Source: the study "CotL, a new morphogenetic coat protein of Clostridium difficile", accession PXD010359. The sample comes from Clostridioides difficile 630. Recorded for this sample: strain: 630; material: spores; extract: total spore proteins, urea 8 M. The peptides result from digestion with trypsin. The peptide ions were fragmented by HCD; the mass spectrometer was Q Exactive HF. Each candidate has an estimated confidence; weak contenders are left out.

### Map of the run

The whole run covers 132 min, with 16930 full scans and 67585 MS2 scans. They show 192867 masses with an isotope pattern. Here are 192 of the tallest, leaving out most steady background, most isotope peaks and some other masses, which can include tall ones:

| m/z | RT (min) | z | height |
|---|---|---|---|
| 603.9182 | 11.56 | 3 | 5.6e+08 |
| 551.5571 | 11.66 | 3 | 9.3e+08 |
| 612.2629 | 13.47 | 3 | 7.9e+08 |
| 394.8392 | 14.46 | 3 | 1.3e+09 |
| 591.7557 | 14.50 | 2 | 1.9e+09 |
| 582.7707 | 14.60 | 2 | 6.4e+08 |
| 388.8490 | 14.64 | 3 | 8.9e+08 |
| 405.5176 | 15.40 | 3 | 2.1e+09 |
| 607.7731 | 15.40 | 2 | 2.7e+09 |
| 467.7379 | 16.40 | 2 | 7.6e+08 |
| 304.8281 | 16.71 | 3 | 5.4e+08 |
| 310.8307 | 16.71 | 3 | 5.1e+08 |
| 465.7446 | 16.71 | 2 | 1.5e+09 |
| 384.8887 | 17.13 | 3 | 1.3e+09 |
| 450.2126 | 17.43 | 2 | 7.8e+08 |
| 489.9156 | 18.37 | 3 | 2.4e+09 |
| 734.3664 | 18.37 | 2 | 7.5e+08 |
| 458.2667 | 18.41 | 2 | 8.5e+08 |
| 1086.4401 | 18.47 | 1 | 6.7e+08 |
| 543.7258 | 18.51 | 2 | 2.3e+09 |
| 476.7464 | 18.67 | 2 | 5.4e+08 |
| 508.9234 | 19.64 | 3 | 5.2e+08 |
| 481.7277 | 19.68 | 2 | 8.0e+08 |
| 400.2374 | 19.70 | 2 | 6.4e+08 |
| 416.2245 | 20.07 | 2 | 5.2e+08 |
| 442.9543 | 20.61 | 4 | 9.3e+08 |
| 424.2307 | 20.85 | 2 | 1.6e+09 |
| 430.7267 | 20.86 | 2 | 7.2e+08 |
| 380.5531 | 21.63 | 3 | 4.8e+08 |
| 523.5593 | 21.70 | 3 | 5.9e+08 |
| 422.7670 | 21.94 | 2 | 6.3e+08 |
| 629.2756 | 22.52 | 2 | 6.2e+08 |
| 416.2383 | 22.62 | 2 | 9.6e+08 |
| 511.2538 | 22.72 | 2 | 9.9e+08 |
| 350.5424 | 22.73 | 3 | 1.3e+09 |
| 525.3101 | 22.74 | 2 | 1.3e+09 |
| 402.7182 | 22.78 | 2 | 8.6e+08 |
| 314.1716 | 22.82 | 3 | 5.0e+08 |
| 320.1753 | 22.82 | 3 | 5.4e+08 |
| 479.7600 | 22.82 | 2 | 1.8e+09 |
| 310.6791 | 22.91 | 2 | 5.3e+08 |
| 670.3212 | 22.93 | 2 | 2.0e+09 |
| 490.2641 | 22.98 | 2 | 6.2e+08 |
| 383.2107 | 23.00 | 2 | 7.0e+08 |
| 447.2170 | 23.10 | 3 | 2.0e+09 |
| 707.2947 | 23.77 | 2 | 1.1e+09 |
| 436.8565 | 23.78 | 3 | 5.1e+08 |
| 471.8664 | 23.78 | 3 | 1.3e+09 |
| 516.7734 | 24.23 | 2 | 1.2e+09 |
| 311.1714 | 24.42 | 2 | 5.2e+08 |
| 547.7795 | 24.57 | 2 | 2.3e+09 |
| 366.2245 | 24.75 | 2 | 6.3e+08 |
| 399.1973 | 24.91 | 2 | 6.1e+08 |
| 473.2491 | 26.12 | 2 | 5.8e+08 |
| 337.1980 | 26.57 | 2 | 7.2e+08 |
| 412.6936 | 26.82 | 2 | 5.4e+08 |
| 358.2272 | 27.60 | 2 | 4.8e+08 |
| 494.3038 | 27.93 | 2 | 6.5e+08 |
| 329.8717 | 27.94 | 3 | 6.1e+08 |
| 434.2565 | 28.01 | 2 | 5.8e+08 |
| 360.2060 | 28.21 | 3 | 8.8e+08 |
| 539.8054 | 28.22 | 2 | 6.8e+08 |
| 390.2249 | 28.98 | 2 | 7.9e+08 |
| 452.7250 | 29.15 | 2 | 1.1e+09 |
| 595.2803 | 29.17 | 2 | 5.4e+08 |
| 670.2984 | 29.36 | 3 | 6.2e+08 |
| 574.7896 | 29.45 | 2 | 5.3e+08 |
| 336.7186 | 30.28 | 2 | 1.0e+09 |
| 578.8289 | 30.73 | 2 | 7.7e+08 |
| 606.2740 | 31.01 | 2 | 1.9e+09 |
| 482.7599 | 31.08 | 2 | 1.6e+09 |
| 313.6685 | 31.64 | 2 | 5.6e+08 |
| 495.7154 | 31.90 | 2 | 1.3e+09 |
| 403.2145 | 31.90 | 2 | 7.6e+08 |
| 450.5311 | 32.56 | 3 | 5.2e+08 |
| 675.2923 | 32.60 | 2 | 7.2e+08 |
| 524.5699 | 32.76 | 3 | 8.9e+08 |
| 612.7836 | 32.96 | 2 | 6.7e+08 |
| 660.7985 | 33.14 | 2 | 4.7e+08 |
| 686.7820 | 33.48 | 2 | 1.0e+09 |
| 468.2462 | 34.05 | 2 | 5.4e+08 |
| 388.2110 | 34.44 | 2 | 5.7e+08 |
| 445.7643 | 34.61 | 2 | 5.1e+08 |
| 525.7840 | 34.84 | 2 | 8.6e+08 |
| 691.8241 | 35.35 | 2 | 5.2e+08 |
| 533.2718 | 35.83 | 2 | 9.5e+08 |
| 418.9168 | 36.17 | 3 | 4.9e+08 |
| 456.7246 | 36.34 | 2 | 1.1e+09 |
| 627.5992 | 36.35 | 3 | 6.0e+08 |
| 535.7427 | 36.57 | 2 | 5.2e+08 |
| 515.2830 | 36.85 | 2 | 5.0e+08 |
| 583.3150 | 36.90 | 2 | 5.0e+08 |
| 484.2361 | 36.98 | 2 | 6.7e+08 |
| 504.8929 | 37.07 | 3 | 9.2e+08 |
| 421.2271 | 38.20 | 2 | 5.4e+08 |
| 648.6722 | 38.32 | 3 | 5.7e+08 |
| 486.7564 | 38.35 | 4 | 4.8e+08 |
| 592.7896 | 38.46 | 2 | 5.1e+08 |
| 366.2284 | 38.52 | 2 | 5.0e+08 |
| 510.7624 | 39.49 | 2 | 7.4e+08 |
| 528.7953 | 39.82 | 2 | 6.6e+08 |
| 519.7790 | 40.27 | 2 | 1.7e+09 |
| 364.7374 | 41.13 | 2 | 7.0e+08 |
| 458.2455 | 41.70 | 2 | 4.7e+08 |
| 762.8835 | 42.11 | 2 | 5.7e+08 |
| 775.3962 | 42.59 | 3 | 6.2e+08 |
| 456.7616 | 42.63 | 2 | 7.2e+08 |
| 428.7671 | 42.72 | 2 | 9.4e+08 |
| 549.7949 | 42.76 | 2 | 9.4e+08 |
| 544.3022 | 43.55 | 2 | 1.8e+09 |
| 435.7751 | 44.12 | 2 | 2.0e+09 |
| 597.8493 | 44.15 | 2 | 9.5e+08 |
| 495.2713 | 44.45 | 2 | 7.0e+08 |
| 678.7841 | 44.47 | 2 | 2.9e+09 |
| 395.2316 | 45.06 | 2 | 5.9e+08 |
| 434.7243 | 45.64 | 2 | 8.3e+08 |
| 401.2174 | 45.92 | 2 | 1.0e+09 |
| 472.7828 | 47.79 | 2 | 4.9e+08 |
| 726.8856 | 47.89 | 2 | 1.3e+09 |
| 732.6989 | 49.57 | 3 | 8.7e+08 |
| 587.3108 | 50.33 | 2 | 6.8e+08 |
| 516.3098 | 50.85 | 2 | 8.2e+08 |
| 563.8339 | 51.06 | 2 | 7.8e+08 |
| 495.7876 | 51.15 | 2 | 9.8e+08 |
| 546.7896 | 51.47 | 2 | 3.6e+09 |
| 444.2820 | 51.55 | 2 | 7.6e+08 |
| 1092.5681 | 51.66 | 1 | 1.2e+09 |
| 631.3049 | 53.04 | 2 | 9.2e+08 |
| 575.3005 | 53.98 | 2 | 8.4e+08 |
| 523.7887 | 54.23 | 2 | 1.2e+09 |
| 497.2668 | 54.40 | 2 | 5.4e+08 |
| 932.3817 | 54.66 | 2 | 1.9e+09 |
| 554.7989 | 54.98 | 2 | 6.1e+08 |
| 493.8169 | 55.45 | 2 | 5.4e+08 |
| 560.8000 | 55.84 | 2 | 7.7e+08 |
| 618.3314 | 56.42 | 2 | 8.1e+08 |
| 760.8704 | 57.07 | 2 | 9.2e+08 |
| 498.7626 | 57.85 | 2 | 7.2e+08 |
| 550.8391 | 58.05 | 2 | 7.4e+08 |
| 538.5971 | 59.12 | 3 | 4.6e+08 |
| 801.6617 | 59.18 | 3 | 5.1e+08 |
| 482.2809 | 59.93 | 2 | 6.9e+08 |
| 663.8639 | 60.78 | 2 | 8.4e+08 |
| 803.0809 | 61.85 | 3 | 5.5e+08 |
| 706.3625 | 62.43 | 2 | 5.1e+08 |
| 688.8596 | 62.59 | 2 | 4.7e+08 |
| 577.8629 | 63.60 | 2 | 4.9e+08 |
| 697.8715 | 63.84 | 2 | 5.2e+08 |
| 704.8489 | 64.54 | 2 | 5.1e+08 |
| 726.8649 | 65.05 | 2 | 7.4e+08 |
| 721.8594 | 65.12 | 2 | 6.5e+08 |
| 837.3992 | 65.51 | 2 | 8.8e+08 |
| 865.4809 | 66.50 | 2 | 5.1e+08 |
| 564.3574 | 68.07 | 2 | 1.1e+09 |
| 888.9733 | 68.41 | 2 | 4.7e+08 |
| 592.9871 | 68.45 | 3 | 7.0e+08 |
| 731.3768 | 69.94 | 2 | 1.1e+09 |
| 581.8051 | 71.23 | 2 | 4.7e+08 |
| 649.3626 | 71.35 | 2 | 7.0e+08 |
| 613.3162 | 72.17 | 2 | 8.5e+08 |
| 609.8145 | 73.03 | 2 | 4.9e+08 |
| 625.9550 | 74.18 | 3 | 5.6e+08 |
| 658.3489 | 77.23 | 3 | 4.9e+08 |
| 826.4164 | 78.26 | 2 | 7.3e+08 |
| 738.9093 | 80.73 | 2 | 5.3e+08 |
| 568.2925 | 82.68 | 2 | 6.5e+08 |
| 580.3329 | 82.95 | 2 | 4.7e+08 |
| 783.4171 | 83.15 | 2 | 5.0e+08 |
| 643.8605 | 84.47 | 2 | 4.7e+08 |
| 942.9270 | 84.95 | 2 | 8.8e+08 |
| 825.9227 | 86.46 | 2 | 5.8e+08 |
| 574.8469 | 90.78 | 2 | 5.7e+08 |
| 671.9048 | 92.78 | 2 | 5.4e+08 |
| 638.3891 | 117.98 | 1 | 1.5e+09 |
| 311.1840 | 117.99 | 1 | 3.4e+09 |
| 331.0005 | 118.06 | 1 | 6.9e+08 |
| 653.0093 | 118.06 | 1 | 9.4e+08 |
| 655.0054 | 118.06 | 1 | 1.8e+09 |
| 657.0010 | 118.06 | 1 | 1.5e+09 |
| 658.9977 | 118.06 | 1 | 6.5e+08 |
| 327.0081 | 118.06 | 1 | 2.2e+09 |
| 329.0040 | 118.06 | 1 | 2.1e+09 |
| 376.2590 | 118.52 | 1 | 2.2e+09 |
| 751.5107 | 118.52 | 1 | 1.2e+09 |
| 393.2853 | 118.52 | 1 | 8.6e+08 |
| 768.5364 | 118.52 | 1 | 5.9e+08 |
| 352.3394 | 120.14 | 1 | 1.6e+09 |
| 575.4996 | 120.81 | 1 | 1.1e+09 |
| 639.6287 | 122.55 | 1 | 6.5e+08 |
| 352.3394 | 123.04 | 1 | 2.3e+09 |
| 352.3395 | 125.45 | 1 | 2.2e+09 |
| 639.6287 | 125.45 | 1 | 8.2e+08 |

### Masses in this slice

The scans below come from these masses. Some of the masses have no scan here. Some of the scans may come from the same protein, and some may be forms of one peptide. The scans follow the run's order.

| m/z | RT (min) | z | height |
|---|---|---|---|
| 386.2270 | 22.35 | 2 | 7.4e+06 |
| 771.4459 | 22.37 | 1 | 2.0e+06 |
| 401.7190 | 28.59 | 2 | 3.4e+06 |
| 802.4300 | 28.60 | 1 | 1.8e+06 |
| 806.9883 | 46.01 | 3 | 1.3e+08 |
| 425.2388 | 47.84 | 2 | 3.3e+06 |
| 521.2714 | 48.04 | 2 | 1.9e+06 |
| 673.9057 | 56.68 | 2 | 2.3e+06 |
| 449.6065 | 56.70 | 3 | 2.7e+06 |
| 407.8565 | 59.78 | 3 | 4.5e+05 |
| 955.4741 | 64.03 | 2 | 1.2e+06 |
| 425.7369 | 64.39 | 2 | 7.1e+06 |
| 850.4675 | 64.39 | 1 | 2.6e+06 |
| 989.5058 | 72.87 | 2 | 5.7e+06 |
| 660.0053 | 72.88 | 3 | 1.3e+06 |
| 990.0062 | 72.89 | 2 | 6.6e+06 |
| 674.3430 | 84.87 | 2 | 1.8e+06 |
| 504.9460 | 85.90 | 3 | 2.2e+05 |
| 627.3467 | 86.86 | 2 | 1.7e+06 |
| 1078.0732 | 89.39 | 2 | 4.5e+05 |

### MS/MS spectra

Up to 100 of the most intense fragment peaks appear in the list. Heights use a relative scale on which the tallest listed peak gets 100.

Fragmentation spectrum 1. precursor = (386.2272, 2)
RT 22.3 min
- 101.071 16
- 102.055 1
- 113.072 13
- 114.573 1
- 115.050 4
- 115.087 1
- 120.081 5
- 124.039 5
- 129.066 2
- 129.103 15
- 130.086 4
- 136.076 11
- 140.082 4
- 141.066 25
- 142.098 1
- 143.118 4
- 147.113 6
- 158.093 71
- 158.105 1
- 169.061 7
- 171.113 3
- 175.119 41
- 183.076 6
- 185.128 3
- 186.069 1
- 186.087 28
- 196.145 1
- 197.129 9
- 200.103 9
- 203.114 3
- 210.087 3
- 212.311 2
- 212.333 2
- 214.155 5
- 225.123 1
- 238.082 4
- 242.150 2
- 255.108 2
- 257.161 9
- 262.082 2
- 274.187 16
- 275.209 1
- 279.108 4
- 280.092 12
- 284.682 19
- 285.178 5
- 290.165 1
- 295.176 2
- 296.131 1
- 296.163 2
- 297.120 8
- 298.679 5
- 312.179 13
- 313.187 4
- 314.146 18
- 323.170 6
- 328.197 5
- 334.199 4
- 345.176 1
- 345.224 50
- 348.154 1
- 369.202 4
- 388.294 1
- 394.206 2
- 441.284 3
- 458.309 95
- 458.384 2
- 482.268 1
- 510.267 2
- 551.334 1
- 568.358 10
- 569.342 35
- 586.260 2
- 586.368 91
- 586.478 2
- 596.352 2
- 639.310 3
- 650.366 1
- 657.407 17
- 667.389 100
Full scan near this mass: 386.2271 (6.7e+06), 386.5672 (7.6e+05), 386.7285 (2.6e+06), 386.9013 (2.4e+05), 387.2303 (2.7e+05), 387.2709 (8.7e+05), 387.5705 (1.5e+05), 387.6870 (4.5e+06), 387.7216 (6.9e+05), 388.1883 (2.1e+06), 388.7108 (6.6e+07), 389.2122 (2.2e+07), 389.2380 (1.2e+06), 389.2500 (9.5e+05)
Best hit: NAQLAVR
Certainty: 0.99
Labelled peaks:
| m/z | ion |
|---|---|
| 175.119 | y1 |
| 274.187 | y2 |
| 345.224 | y3 |
| 458.309 | y4 |
| 586.368 | y5 |
| 657.407 | y6 |
| 186.087 | b2 |
| 314.146 | b3 |
| 257.161 | y2-17 |
| 328.197 | y3-17 |
| 441.284 | y4-17 |
| 569.342 | y5-17 |
| 285.178 | y5-17^2 |
| 169.061 | b2-17 |
| 297.120 | b3-17 |
| 158.093 | a2 |
| 143.118 | AV-28 internal |
| 171.113 | AV internal |
| 185.128 | LA internal |
| 200.103 | AQ internal |
| 214.155 | QL-28 internal |
| 242.150 | QL internal |
| 313.187 | AQL internal |
| 101.071 | immonium Q |

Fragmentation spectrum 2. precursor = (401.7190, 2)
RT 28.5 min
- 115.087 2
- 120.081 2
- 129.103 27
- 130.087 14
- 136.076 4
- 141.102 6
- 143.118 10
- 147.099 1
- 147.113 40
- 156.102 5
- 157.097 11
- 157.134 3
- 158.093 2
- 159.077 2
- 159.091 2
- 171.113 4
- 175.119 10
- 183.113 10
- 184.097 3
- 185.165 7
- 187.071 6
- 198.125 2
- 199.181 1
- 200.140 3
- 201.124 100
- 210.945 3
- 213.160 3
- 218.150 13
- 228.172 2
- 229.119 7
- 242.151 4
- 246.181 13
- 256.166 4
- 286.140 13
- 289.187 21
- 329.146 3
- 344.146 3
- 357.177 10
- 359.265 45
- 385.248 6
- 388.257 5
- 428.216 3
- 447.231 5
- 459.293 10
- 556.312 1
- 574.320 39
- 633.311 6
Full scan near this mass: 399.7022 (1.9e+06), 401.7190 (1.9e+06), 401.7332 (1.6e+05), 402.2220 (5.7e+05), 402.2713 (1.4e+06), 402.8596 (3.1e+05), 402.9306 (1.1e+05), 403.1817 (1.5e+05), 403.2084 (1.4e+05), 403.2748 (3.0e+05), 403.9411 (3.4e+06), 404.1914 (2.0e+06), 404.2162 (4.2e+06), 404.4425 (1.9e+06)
Best hit: DLDAVAAK
Certainty: 0.99
Labelled peaks:
| m/z | ion |
|---|---|
| 147.113 | y1 |
| 218.150 | y2 |
| 289.187 | y3 |
| 388.257 | y4 |
| 459.293 | y5 |
| 574.320 | y6 |
| 229.119 | b2 |
| 344.146 | b3 |
| 129.103 | y1-18 |
| 130.087 | y1-17 |
| 200.140 | y2-18 |
| 556.312 | y6-18 |
| 201.124 | a2 |
| 143.118 | AV-28 internal |
| 159.077 | DA-28 internal |
| 171.113 | AV internal |
| 187.071 | DA internal |
| 242.151 | AVA internal |
| 286.140 | DAV internal |
| 357.177 | DAVA internal |

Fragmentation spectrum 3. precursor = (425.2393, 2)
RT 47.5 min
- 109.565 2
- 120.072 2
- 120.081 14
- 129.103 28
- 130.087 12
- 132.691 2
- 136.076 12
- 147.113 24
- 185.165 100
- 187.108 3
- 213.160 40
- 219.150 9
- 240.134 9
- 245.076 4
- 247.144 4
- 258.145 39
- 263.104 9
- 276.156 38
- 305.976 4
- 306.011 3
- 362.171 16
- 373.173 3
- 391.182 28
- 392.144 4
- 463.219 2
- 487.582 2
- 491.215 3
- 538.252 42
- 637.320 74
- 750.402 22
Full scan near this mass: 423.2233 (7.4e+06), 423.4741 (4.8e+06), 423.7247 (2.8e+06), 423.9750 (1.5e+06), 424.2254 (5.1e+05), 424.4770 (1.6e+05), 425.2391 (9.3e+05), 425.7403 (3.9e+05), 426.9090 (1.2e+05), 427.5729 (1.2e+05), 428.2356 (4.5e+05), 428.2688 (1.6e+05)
Best hit: VLVFDEK
Certainty: 0.99
Labelled peaks:
| m/z | ion |
|---|---|
| 147.113 | y1 |
| 276.156 | y2 |
| 391.182 | y3 |
| 538.252 | y4 |
| 637.320 | y5 |
| 750.402 | y6 |
| 213.160 | b2 |
| 129.103 | y1-18 |
| 130.087 | y1-17 |
| 258.145 | y2-18 |
| 373.173 | y3-18 |
| 185.165 | a2 |
| 219.150 | VF-28 internal |
| 245.076 | DE internal |
| 247.144 | VF internal |
| 263.104 | FD internal |
| 362.171 | VFD internal |
| 392.144 | FDE internal |
| 491.215 | VFDE internal |
| 120.081 | immonium F |

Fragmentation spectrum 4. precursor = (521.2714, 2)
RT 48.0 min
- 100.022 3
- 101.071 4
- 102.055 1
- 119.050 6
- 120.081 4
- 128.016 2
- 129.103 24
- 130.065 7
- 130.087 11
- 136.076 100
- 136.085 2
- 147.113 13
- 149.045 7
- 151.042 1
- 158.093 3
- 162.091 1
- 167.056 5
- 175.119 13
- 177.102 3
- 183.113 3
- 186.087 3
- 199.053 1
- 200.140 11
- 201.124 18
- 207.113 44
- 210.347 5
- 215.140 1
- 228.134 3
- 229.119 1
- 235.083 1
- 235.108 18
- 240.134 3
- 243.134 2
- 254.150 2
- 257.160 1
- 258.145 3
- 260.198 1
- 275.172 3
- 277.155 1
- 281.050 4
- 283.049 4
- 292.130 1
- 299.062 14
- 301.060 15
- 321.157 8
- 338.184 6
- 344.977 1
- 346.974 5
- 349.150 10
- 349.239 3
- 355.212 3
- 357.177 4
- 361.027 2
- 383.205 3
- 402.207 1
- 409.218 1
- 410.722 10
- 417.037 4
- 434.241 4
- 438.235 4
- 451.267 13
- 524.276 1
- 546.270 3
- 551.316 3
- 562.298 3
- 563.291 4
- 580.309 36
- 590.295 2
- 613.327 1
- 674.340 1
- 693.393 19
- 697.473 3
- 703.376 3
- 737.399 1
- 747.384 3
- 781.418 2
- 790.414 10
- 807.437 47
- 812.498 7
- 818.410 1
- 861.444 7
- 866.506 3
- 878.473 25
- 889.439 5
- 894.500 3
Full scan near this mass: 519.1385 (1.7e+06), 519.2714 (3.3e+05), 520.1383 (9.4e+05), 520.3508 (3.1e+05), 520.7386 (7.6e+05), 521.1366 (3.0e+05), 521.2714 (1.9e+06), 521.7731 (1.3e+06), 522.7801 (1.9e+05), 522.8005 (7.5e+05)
Best hit: YANIEIYR
Certainty: 0.99
Labelled peaks:
| m/z | ion |
|---|---|
| 175.119 | y1 |
| 338.184 | y2 |
| 451.267 | y3 |
| 580.309 | y4 |
| 693.393 | y5 |
| 807.437 | y6 |
| 878.473 | y7 |
| 235.108 | b2 |
| 349.150 | b3 |
| 158.093 | y1-17 |
| 434.241 | y3-17 |
| 562.298 | y4-18 |
| 790.414 | y6-17 |
| 861.444 | y7-17 |
| 207.113 | a2 |
| 321.157 | a3 |
| 186.087 | AN internal |
| 200.140 | NI-28 internal |
| 215.140 | IE-28 internal |
| 228.134 | NI internal |
| 243.134 | IE internal |
| 277.155 | IY internal |
| 357.177 | NIE internal |
| 102.055 | immonium E |
| 136.076 | immonium Y |

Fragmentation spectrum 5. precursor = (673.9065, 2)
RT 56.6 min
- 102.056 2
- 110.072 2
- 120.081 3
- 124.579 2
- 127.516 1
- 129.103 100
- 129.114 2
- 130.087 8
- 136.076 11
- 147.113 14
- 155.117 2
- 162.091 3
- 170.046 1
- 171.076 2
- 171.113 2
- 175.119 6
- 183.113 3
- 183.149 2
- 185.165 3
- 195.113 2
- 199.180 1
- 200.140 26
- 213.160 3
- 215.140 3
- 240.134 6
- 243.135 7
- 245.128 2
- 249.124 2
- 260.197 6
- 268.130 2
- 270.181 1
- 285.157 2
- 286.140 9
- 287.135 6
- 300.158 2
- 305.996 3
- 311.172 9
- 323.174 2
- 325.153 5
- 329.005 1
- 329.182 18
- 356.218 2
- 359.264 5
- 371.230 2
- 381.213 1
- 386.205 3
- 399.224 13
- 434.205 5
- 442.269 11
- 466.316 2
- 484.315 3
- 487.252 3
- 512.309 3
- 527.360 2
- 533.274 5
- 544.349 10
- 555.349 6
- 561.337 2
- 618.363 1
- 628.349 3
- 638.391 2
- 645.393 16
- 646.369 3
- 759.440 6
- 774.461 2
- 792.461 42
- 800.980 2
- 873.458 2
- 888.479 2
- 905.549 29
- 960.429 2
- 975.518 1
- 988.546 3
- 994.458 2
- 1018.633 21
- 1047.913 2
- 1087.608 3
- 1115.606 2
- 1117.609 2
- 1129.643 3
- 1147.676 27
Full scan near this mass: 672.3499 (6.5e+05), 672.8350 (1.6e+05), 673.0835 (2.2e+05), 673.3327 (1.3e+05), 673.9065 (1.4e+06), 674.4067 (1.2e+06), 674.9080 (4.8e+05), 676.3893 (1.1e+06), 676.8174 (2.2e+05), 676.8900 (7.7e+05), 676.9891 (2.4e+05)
Best hit: AKELIFTGQVIK
Certainty: 0.99
Labelled peaks:
| m/z | ion |
|---|---|
| 147.113 | y1 |
| 260.197 | y2 |
| 359.264 | y3 |
| 544.349 | y5 |
| 645.393 | y6 |
| 792.461 | y7 |
| 905.549 | y8 |
| 1018.633 | y9 |
| 1147.676 | y10 |
| 638.391 | y11^2 |
| 200.140 | b2 |
| 329.182 | b3 |
| 442.269 | b4 |
| 555.349 | b5 |
| 988.546 | b9 |
| 1087.608 | b10 |
| 129.103 | y1-18 |
| 130.087 | y1-17 |
| 774.461 | y7-18 |
| 183.113 | b2-17 |
| 311.172 | b3-18 |
| 527.360 | a5 |
| 185.165 | VI-28 internal |
| 213.160 | VI internal |
| 215.140 | EL-28 internal |
| 243.135 | EL internal |
| 249.124 | FT internal |
| 285.157 | GQV internal |
| 287.135 | TGQ internal |
| 356.218 | ELI internal |
| 371.230 | KEL internal |
| 386.205 | TGQV internal |
| 434.205 | FTGQ internal |
| 484.315 | KELI internal |
| 102.056 | immonium E |
| 120.081 | immonium F |

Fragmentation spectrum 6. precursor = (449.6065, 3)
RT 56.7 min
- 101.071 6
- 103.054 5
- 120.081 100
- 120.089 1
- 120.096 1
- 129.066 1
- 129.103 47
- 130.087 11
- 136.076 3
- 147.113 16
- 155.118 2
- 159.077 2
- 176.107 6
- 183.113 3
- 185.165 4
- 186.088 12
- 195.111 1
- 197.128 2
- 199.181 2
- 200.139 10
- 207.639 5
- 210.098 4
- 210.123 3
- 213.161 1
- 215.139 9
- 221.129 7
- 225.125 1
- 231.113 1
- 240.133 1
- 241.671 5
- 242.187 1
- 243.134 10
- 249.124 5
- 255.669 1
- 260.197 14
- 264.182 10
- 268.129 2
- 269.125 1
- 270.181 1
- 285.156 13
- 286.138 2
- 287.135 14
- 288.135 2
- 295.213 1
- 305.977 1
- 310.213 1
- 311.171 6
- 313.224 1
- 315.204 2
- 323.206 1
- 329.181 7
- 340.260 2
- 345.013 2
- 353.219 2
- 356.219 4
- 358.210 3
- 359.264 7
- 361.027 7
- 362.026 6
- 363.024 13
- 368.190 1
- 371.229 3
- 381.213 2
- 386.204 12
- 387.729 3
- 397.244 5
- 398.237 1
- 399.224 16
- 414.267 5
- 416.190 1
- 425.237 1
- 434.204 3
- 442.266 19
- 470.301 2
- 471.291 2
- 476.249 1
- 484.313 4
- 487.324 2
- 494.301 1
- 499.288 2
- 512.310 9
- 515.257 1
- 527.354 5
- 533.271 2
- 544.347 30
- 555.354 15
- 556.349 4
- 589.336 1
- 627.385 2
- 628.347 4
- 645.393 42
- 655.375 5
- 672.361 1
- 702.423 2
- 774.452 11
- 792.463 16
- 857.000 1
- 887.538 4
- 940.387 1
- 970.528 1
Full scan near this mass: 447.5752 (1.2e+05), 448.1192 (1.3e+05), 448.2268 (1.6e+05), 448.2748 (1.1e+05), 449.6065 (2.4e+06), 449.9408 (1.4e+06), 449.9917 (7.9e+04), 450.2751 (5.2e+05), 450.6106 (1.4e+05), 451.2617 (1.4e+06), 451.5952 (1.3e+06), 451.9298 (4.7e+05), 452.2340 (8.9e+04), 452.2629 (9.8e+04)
Same neutral mass as scan 5, in a different charge state and at about the same time. Shared peaks include that scan's b4, b5, y1, y2, y3, y5, y6 and y7.
Best hit: AKELIFTGQVIK
Certainty: 0.99
Labelled peaks:
| m/z | ion |
|---|---|
| 147.113 | y1 |
| 260.197 | y2 |
| 359.264 | y3 |
| 487.324 | y4 |
| 544.347 | y5 |
| 645.393 | y6 |
| 792.463 | y7 |
| 200.139 | b2 |
| 329.181 | b3 |
| 442.266 | b4 |
| 555.354 | b5 |
| 702.423 | b6 |
| 129.103 | y1-18 |
| 130.087 | y1-17 |
| 242.187 | y2-18 |
| 470.301 | y4-17 |
| 627.385 | y6-18 |
| 774.452 | y7-18 |
| 387.729 | y7-18^2 |
| 887.538 | y8-18 |
| 183.113 | b2-17 |
| 311.171 | b3-18 |
| 425.237 | b4-17 |
| 970.528 | b9-18 |
| 527.354 | a5 |
| 159.077 | TG internal |
| 185.165 | VI-28 internal |
| 186.088 | GQ internal |
| 213.161 | VI internal |
| 215.139 | EL-28 internal |
| 221.129 | FT-28 internal |
| 225.125 | EL-18 internal |
| 231.113 | FT-18 internal |
| 243.134 | EL internal |
| 249.124 | FT internal |
| 269.125 | TGQ-18 internal |
| 285.156 | GQV internal |
| 287.135 | TGQ internal |
| 353.219 | KEL-18 internal |
| 356.219 | ELI internal |
| 371.229 | KEL internal |
| 386.204 | TGQV internal |
| 398.237 | GQVI internal |
| 434.204 | FTGQ internal |
| 484.313 | KELI internal |
| 101.071 | immonium Q |
| 120.081 | immonium F |

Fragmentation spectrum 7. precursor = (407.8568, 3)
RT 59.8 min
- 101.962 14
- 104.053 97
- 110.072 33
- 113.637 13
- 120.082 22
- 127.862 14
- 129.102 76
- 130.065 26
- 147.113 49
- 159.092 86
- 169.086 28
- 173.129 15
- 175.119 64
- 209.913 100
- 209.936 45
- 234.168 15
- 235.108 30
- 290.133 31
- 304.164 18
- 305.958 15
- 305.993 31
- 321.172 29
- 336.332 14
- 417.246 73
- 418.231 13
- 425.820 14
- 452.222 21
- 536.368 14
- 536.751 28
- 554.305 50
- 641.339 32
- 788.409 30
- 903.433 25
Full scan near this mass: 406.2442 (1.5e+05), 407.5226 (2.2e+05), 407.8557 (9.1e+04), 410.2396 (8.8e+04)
Best hit: MWDFSHIER selected as M+1
Certainty: 0.99
Labelled peaks:
| m/z | ion |
|---|---|
| 175.119 | y1 |
| 304.164 | y2 |
| 417.246 | y3 |
| 554.305 | y4 |
| 641.339 | y5 |
| 321.172 | y5^2 |
| 788.409 | y6 |
| 903.433 | y7 |
| 452.222 | y7^2 |
| 536.751 | y8-17^2 |
| 290.133 | a2 |
| 235.108 | FS internal |
| 104.053 | immonium M |
| 110.072 | immonium H |
| 120.082 | immonium F |
| 159.092 | immonium W |

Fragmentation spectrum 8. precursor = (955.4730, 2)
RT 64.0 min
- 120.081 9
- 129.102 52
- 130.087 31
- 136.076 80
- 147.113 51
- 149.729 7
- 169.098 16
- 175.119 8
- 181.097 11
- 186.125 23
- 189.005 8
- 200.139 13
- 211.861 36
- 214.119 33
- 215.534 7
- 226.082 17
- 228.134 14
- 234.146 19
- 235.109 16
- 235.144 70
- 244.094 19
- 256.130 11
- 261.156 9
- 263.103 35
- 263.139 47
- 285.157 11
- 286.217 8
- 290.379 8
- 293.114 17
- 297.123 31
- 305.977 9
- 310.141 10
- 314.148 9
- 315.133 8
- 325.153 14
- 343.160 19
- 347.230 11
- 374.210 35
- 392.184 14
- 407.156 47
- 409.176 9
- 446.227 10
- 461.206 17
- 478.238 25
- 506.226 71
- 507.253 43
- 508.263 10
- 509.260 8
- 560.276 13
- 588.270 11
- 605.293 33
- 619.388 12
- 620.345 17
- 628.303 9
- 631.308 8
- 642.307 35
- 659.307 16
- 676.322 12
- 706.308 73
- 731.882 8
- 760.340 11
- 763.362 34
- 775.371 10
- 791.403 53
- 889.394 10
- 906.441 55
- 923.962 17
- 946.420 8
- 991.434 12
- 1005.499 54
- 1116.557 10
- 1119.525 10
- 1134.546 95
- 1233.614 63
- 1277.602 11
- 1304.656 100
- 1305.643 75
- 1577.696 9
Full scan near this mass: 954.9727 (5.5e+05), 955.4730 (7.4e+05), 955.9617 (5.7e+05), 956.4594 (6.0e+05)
Best hit: VYENVAVEVDGNIC[Carbamidomethyl]TVK selected as M+1
Certainty: 0.99
Labelled peaks:
| m/z | ion |
|---|---|
| 147.113 | y1 |
| 347.230 | y3 |
| 507.253 | y4 |
| 620.345 | y5 |
| 791.403 | y7 |
| 906.441 | y8 |
| 1005.499 | y9 |
| 1134.546 | y10 |
| 1233.614 | y11 |
| 1304.656 | y12 |
| 263.139 | b2 |
| 392.184 | b3 |
| 506.226 | b4 |
| 605.293 | b5 |
| 676.322 | b6 |
| 129.102 | y1-18 |
| 130.087 | y1-17 |
| 889.394 | y8-17 |
| 588.270 | b5-17 |
| 659.307 | b6-17 |
| 235.144 | a2 |
| 186.125 | NV-28 internal |
| 200.139 | NI-28 internal |
| 214.119 | NV internal |
| 226.082 | EN-18 internal |
| 228.134 | NI internal |
| 244.094 | EN internal |
| 285.157 | NVA internal |
| 293.114 | YE internal |
| 325.153 | ENV-18 internal |
| 343.160 | ENV internal |
| 407.156 | YEN internal |
| 136.076 | immonium Y |

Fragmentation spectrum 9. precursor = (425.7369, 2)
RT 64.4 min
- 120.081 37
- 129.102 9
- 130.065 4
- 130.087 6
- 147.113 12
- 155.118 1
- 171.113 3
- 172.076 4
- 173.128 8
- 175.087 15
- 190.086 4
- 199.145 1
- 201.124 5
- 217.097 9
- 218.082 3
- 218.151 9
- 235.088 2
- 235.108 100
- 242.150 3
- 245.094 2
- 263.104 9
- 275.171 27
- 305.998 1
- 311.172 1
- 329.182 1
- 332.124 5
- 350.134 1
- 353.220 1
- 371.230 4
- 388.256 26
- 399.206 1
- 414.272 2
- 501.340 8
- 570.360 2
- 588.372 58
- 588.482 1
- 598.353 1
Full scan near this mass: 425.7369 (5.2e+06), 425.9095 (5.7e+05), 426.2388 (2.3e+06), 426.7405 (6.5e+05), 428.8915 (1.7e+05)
Best hit: DFSILGAK
Certainty: 0.99
Labelled peaks:
| m/z | ion |
|---|---|
| 147.113 | y1 |
| 218.151 | y2 |
| 275.171 | y3 |
| 388.256 | y4 |
| 501.340 | y5 |
| 588.372 | y6 |
| 263.104 | b2 |
| 350.134 | b3 |
| 129.102 | y1-18 |
| 130.087 | y1-17 |
| 201.124 | y2-17 |
| 371.230 | y4-17 |
| 570.360 | y6-18 |
| 245.094 | b2-18 |
| 332.124 | b3-18 |
| 235.108 | a2 |
| 171.113 | LG internal |
| 242.150 | LGA internal |
| 120.081 | immonium F |

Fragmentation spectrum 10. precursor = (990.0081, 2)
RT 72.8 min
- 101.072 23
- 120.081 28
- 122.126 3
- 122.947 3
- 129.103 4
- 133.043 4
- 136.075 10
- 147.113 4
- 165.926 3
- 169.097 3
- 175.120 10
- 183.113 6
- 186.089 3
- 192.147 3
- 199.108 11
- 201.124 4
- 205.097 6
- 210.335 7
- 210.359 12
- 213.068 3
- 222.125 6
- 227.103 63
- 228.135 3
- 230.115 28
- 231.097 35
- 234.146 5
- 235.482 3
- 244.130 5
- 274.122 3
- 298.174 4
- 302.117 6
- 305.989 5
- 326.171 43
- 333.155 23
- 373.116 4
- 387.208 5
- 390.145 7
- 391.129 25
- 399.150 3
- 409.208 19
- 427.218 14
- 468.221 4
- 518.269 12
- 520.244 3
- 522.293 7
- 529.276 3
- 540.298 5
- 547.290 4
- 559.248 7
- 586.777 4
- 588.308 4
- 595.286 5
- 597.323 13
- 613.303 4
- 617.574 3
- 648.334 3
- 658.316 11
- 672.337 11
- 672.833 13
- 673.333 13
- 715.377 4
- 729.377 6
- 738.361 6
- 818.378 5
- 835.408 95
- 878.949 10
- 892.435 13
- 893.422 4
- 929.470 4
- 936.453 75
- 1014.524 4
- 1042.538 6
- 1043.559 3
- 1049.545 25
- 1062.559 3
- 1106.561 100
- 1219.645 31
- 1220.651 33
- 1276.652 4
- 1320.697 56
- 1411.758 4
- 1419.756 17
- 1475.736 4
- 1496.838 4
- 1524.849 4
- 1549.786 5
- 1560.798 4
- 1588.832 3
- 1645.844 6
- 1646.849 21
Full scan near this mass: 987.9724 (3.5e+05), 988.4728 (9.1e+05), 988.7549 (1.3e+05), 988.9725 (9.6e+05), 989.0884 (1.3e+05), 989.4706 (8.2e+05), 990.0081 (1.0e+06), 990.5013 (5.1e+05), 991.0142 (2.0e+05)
Best hit: FGQPEVTLGITPGYGGTQR selected as M+1
Certainty: 0.99
Labelled peaks:
| m/z | ion |
|---|---|
| 175.120 | y1 |
| 518.269 | y5 |
| 738.361 | y7 |
| 835.408 | y8 |
| 936.453 | y9 |
| 1049.545 | y10 |
| 1106.561 | y11 |
| 1219.645 | y12 |
| 1320.697 | y13 |
| 1419.756 | y14 |
| 1645.844 | y16 |
| 205.097 | b2 |
| 333.155 | b3 |
| 559.248 | b5 |
| 658.316 | b6 |
| 929.470 | b9 |
| 1042.538 | b10 |
| 818.378 | y8-17 |
| 878.949 | y17-17^2 |
| 183.113 | VT-18 internal |
| 186.089 | GQ internal |
| 199.108 | TP internal |
| 201.124 | VT internal |
| 227.103 | PE internal |
| 230.115 | TQ internal |
| 326.171 | PEV internal |
| 427.218 | PEVT internal |
| 597.323 | PEVTLG internal |
| 101.072 | immonium Q |
| 120.081 | immonium F |
| 136.075 | immonium Y |
| 1220.651 | y12 isotope |
| 1646.849 | y16 isotope |

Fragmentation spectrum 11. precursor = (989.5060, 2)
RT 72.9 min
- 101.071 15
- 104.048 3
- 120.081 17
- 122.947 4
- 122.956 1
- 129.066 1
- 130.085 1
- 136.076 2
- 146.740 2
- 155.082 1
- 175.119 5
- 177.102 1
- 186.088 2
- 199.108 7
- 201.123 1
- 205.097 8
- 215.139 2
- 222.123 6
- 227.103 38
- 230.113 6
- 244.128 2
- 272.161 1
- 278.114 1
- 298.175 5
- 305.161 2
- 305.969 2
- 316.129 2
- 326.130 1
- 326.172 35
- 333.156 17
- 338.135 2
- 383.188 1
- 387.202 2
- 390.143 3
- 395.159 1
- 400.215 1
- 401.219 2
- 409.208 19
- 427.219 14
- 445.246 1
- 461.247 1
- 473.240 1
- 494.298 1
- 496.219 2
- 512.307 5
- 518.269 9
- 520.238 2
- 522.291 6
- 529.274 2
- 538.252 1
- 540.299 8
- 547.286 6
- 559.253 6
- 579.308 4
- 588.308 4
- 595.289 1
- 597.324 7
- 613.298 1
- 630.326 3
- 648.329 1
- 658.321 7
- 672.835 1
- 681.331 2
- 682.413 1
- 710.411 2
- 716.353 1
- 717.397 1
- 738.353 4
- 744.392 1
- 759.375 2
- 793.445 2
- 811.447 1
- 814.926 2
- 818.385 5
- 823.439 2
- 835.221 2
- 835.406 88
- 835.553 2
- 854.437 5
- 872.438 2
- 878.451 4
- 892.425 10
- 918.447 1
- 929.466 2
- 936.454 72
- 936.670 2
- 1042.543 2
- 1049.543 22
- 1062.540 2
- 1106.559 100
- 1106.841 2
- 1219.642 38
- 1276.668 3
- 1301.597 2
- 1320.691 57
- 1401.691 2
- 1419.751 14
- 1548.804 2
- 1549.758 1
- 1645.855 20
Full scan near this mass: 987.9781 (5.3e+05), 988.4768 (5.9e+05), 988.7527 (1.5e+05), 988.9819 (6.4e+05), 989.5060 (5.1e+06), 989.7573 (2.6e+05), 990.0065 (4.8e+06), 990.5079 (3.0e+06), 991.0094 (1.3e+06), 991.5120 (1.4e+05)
Best hit: FGQPEVTLGITPGYGGTQR
Certainty: 0.99
Labelled peaks:
| m/z | ion |
|---|---|
| 175.119 | y1 |
| 461.247 | y4 |
| 518.269 | y5 |
| 681.331 | y6 |
| 738.353 | y7 |
| 835.406 | y8 |
| 936.454 | y9 |
| 1049.543 | y10 |
| 1106.559 | y11 |
| 1219.642 | y12 |
| 1320.691 | y13 |
| 1419.751 | y14 |
| 1548.804 | y15 |
| 1645.855 | y16 |
| 823.439 | y16^2 |
| 205.097 | b2 |
| 333.156 | b3 |
| 559.253 | b5 |
| 658.321 | b6 |
| 759.375 | b7 |
| 929.466 | b9 |
| 387.202 | y3-17 |
| 818.385 | y8-17 |
| 918.447 | y9-18 |
| 814.926 | y16-17^2 |
| 878.451 | y17-18^2 |
| 316.129 | b3-17 |
| 854.437 | b8-18 |
| 177.102 | a2 |
| 305.161 | a3 |
| 630.326 | a6 |
| 155.082 | PG internal |
| 186.088 | GQ internal |
| 199.108 | TP internal |
| 201.123 | VT internal |
| 215.139 | TL internal |
| 227.103 | PE internal |
| 230.113 | TQ internal |
| 272.161 | TLG internal |
| 278.114 | GYG internal |
| 326.172 | PEV internal |
| 427.219 | PEVT internal |
| 540.299 | PEVTL internal |
| 597.324 | PEVTLG internal |
| 101.071 | immonium Q |
| 120.081 | immonium F |
| 136.076 | immonium Y |

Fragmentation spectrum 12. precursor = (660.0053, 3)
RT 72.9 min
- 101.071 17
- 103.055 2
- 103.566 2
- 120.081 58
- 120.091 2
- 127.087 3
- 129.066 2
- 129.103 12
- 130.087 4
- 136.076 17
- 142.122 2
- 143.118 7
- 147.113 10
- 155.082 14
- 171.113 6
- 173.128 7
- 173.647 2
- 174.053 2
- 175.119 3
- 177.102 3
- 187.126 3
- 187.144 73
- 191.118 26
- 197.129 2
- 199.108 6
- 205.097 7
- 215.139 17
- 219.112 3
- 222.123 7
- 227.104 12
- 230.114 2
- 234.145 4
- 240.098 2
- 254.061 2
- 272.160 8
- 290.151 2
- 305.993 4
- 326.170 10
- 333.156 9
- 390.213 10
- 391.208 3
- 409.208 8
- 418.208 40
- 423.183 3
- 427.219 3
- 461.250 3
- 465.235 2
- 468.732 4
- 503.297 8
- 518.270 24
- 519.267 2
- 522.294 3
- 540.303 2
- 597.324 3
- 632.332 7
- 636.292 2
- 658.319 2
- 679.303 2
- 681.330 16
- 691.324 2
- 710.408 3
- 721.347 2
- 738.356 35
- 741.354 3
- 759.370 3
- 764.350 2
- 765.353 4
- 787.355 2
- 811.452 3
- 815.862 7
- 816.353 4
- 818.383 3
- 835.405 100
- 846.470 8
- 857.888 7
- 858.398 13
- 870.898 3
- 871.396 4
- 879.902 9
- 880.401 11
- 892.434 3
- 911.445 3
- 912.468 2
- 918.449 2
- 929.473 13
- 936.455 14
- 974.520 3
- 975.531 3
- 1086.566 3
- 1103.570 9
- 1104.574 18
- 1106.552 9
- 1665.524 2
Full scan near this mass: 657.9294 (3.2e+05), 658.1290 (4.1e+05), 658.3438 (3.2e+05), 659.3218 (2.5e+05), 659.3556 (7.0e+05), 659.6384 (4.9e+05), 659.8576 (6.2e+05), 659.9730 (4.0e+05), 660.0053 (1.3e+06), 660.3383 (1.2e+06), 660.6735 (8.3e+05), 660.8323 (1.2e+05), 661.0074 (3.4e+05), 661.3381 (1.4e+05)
The same neutral mass as scan 11, in a different charge state and at about the same time. Shared peaks include scan 11's y1, y4, y5, y6, y7, y8, y9 and y11.
Best hit: FGQPEVTLGITPGYGGTQR
Certainty: 0.99
Labelled peaks:
| m/z | ion |
|---|---|
| 175.119 | y1 |
| 461.250 | y4 |
| 518.270 | y5 |
| 681.330 | y6 |
| 738.356 | y7 |
| 835.405 | y8 |
| 418.208 | y8^2 |
| 936.455 | y9 |
| 468.732 | y9^2 |
| 1106.552 | y11 |
| 205.097 | b2 |
| 333.156 | b3 |
| 658.319 | b6 |
| 759.370 | b7 |
| 929.473 | b9 |
| 222.123 | y4-18^2 |
| 818.383 | y8-17 |
| 409.208 | y8-18^2 |
| 918.449 | y9-18 |
| 741.354 | b7-18 |
| 177.102 | a2 |
| 127.087 | PG-28 internal |
| 143.118 | LG-28 internal |
| 155.082 | PG internal |
| 171.113 | LG internal |
| 187.144 | TL-28 internal |
| 197.129 | TL-18 internal |
| 199.108 | TP internal |
| 215.139 | TL internal |
| 227.104 | PE internal |
| 230.114 | TQ internal |
| 272.160 | TLG internal |
| 326.170 | PEV internal |
| 427.219 | PEVT internal |
| 540.303 | PEVTL internal |
| 597.324 | PEVTLG internal |
| 101.071 | immonium Q |
| 120.081 | immonium F |
| 136.076 | immonium Y |

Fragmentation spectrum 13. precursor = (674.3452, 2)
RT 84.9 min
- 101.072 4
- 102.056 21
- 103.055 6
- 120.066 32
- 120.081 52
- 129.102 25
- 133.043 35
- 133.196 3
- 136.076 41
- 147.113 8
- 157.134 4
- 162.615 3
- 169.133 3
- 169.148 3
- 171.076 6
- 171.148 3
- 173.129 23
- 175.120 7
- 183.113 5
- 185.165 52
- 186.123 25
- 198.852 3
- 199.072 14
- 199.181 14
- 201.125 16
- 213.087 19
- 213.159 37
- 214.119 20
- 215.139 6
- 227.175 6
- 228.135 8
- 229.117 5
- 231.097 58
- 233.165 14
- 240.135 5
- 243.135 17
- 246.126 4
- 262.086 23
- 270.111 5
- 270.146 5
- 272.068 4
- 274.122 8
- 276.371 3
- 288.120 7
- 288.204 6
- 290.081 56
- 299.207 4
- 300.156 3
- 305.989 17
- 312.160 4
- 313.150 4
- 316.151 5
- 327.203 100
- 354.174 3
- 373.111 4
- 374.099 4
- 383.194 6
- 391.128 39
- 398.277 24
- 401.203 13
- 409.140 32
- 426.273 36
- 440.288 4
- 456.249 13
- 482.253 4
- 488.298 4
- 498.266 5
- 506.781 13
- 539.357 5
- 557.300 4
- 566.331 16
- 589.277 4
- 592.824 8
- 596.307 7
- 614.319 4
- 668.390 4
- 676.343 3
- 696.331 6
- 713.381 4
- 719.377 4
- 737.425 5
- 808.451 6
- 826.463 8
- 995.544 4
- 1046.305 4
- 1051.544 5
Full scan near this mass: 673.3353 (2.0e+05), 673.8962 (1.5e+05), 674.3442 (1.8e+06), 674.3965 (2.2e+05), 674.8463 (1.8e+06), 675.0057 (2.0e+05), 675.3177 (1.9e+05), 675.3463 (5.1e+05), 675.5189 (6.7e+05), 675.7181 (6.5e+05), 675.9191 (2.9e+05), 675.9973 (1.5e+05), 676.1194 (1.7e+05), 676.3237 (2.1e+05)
Best hit: VINVIESAIC[Carbamidomethyl]ET
Certainty: 0.95
Labelled peaks:
| m/z | ion |
|---|---|
| 120.066 | y1 |
| 409.140 | y3 |
| 213.159 | b2 |
| 327.203 | b3 |
| 426.273 | b4 |
| 539.357 | b5 |
| 668.390 | b6 |
| 826.463 | b8 |
| 102.056 | y1-18 |
| 231.097 | y2-18 |
| 391.128 | y3-18 |
| 737.425 | b7-18 |
| 808.451 | b8-18 |
| 185.165 | a2 |
| 299.207 | a3 |
| 398.277 | a4 |
| 270.111 | ESA-18 internal |
| 288.120 | ESA internal |
| 401.203 | IESA internal |
| 440.288 | INVI internal |
| 456.249 | NVIE internal |
| 133.043 | immonium C(cam) |

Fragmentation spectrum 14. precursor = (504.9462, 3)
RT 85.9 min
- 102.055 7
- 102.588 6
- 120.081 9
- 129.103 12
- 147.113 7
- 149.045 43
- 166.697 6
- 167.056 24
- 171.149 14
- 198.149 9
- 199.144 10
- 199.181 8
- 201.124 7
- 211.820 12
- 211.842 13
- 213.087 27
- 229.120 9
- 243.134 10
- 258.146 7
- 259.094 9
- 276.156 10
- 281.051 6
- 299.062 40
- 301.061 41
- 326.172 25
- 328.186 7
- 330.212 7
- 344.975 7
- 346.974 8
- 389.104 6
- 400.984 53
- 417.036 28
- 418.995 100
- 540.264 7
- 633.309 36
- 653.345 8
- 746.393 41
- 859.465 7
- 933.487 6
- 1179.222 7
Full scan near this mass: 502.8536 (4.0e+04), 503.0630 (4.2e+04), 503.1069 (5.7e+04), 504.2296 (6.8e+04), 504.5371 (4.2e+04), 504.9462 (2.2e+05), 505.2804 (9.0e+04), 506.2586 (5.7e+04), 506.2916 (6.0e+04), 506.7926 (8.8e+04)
Best hit: VVEPDILIEEVEK selected as M+1
Certainty: 0.99
Labelled peaks:
| m/z | ion |
|---|---|
| 147.113 | y1 |
| 276.156 | y2 |
| 633.309 | y5 |
| 746.393 | y6 |
| 859.465 | y7 |
| 199.144 | b2 |
| 328.186 | b3 |
| 540.264 | b5 |
| 653.345 | b6 |
| 129.103 | y1-18 |
| 258.146 | y2-18 |
| 171.149 | a2 |
| 326.172 | VEP internal |
| 102.055 | immonium E |

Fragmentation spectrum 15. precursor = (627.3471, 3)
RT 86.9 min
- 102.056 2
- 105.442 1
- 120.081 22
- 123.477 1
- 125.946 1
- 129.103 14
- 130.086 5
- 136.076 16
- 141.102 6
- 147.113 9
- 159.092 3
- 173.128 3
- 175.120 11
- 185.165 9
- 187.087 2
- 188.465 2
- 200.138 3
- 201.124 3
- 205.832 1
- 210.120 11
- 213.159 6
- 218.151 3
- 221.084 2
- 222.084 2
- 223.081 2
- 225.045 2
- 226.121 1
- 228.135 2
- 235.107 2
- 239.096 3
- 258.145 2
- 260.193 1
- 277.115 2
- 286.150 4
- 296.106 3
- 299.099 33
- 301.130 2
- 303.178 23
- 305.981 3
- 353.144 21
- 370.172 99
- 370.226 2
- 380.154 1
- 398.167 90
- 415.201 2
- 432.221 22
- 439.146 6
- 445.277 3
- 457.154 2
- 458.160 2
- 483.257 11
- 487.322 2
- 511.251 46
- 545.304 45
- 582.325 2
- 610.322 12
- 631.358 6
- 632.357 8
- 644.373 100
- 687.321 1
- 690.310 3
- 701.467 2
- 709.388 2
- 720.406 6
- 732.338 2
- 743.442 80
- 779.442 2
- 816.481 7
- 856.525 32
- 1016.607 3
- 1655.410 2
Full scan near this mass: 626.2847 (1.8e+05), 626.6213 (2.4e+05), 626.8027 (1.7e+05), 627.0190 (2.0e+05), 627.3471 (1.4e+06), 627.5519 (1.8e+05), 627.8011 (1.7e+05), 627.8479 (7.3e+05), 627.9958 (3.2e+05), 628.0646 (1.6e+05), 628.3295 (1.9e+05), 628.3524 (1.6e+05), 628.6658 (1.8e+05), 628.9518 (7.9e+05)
Best hit: EKEISYISLDTINLIK selected as M+1
Certainty: 0.55
Labelled peaks:
| m/z | ion |
|---|---|
| 147.113 | y1 |
| 260.193 | y2 |
| 487.322 | y4 |
| 701.467 | y6 |
| 816.481 | y7 |
| 1016.607 | y9 |
| 258.145 | b2 |
| 432.221 | b7^2 |
| 129.103 | y1-18 |
| 130.086 | y1-17 |
| 102.056 | a1 |
| 136.076 | immonium Y |

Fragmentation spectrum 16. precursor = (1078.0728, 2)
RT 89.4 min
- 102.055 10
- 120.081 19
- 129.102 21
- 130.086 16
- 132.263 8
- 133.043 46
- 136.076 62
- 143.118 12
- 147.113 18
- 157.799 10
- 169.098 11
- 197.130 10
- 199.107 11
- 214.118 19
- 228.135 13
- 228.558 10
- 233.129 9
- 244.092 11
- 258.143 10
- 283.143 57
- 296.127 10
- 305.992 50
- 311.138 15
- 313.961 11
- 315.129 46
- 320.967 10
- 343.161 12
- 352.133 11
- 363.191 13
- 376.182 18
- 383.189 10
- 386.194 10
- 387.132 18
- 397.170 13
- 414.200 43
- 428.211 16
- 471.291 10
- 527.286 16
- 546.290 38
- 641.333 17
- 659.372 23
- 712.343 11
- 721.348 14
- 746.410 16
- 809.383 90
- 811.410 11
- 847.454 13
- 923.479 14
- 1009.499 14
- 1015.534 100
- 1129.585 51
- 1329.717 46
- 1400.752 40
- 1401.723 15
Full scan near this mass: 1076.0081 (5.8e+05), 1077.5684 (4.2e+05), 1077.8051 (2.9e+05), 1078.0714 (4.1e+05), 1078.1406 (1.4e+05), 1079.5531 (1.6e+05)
Best hit: VNEAINLASLNPATSLGINDK selected as M+1
Certainty: 0.99
Labelled peaks:
| m/z | ion |
|---|---|
| 147.113 | y1 |
| 376.182 | y3 |
| 546.290 | y5 |
| 659.372 | y6 |
| 746.410 | y7 |
| 847.454 | y8 |
| 1015.534 | y10 |
| 1129.585 | y11 |
| 1329.717 | y13 |
| 1400.752 | y14 |
| 214.118 | b2 |
| 343.161 | b3 |
| 414.200 | b4 |
| 527.286 | b5 |
| 641.333 | b6 |
| 129.102 | y1-18 |
| 130.086 | y1-17 |
| 397.170 | b4-17 |
| 169.098 | PA internal |
| 228.135 | IN internal |
| 244.092 | NE internal |
| 258.143 | SLG internal |
| 283.143 | NPA internal |
| 315.129 | NEA internal |
| 102.055 | immonium E |

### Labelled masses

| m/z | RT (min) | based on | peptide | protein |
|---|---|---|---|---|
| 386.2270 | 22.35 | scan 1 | NAQLAVR | crt2 |
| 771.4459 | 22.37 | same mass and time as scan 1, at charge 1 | NAQLAVR | crt2 |
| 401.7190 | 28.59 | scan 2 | DLDAVAAK | crt2 |
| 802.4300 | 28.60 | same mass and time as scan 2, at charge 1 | DLDAVAAK | crt2 |
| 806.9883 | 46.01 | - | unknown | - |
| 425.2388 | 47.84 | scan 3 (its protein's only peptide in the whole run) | VLVFDEK | nagA (rests on one peptide) |
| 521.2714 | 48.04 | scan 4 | YANIEIYR | Uncharacterized protein (Q186K0) |
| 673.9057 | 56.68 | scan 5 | AKELIFTGQVIK | crt2 |
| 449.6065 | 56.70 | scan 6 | AKELIFTGQVIK | crt2 |
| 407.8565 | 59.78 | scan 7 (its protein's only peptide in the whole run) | MWDFSHIER selected as M+1 | Uncharacterized protein (Q185L5) (rests on one peptide) |
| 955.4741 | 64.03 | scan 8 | VYENVAVEVDGNIC[Carbamidomethyl]TVK selected as M+1 | crt2 |
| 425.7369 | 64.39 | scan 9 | DFSILGAK | crt2 |
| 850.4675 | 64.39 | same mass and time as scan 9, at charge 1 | DFSILGAK | crt2 |
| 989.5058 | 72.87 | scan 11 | FGQPEVTLGITPGYGGTQR | crt2 |
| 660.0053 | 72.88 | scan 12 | FGQPEVTLGITPGYGGTQR | crt2 |
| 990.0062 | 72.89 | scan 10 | FGQPEVTLGITPGYGGTQR selected as M+1 | crt2 |
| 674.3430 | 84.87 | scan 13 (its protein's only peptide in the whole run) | VINVIESAIC[Carbamidomethyl]ET | Uncharacterized protein (Q185L5) (rests on one peptide) |
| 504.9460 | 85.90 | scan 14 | VVEPDILIEEVEK selected as M+1 | crt2 |
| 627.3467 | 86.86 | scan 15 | EKEISYISLDTINLIK selected as M+1 (uncertain) | Uncharacterized protein (Q186K0), if the peptide is right |
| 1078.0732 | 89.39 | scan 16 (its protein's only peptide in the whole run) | VNEAINLASLNPATSLGINDK selected as M+1 | nagA (rests on one peptide) |

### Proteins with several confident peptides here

- Scans 1, 2, 5, 6, 8, 9, 10, 11, 12 and 14: 7 peptides of short-chain-enoyl-CoA hydratase (crt2, Q18AQ8). These scans cover residues 8-24, 78-93, 135-153, 163-174, 187-199 and 207-213 of its 265 residues.
- Scans 3 and 16: 2 peptides of N-acetylglucosamine-6-phosphate deacetylase (nagA, Q18AL1). These scans cover residues 20-26 and 322-342 of its 377 residues.
- Scans 7 and 13: 2 peptides of Uncharacterized protein (CD630_23400, Q185L5). These scans cover residues 71-91 of its 91 residues.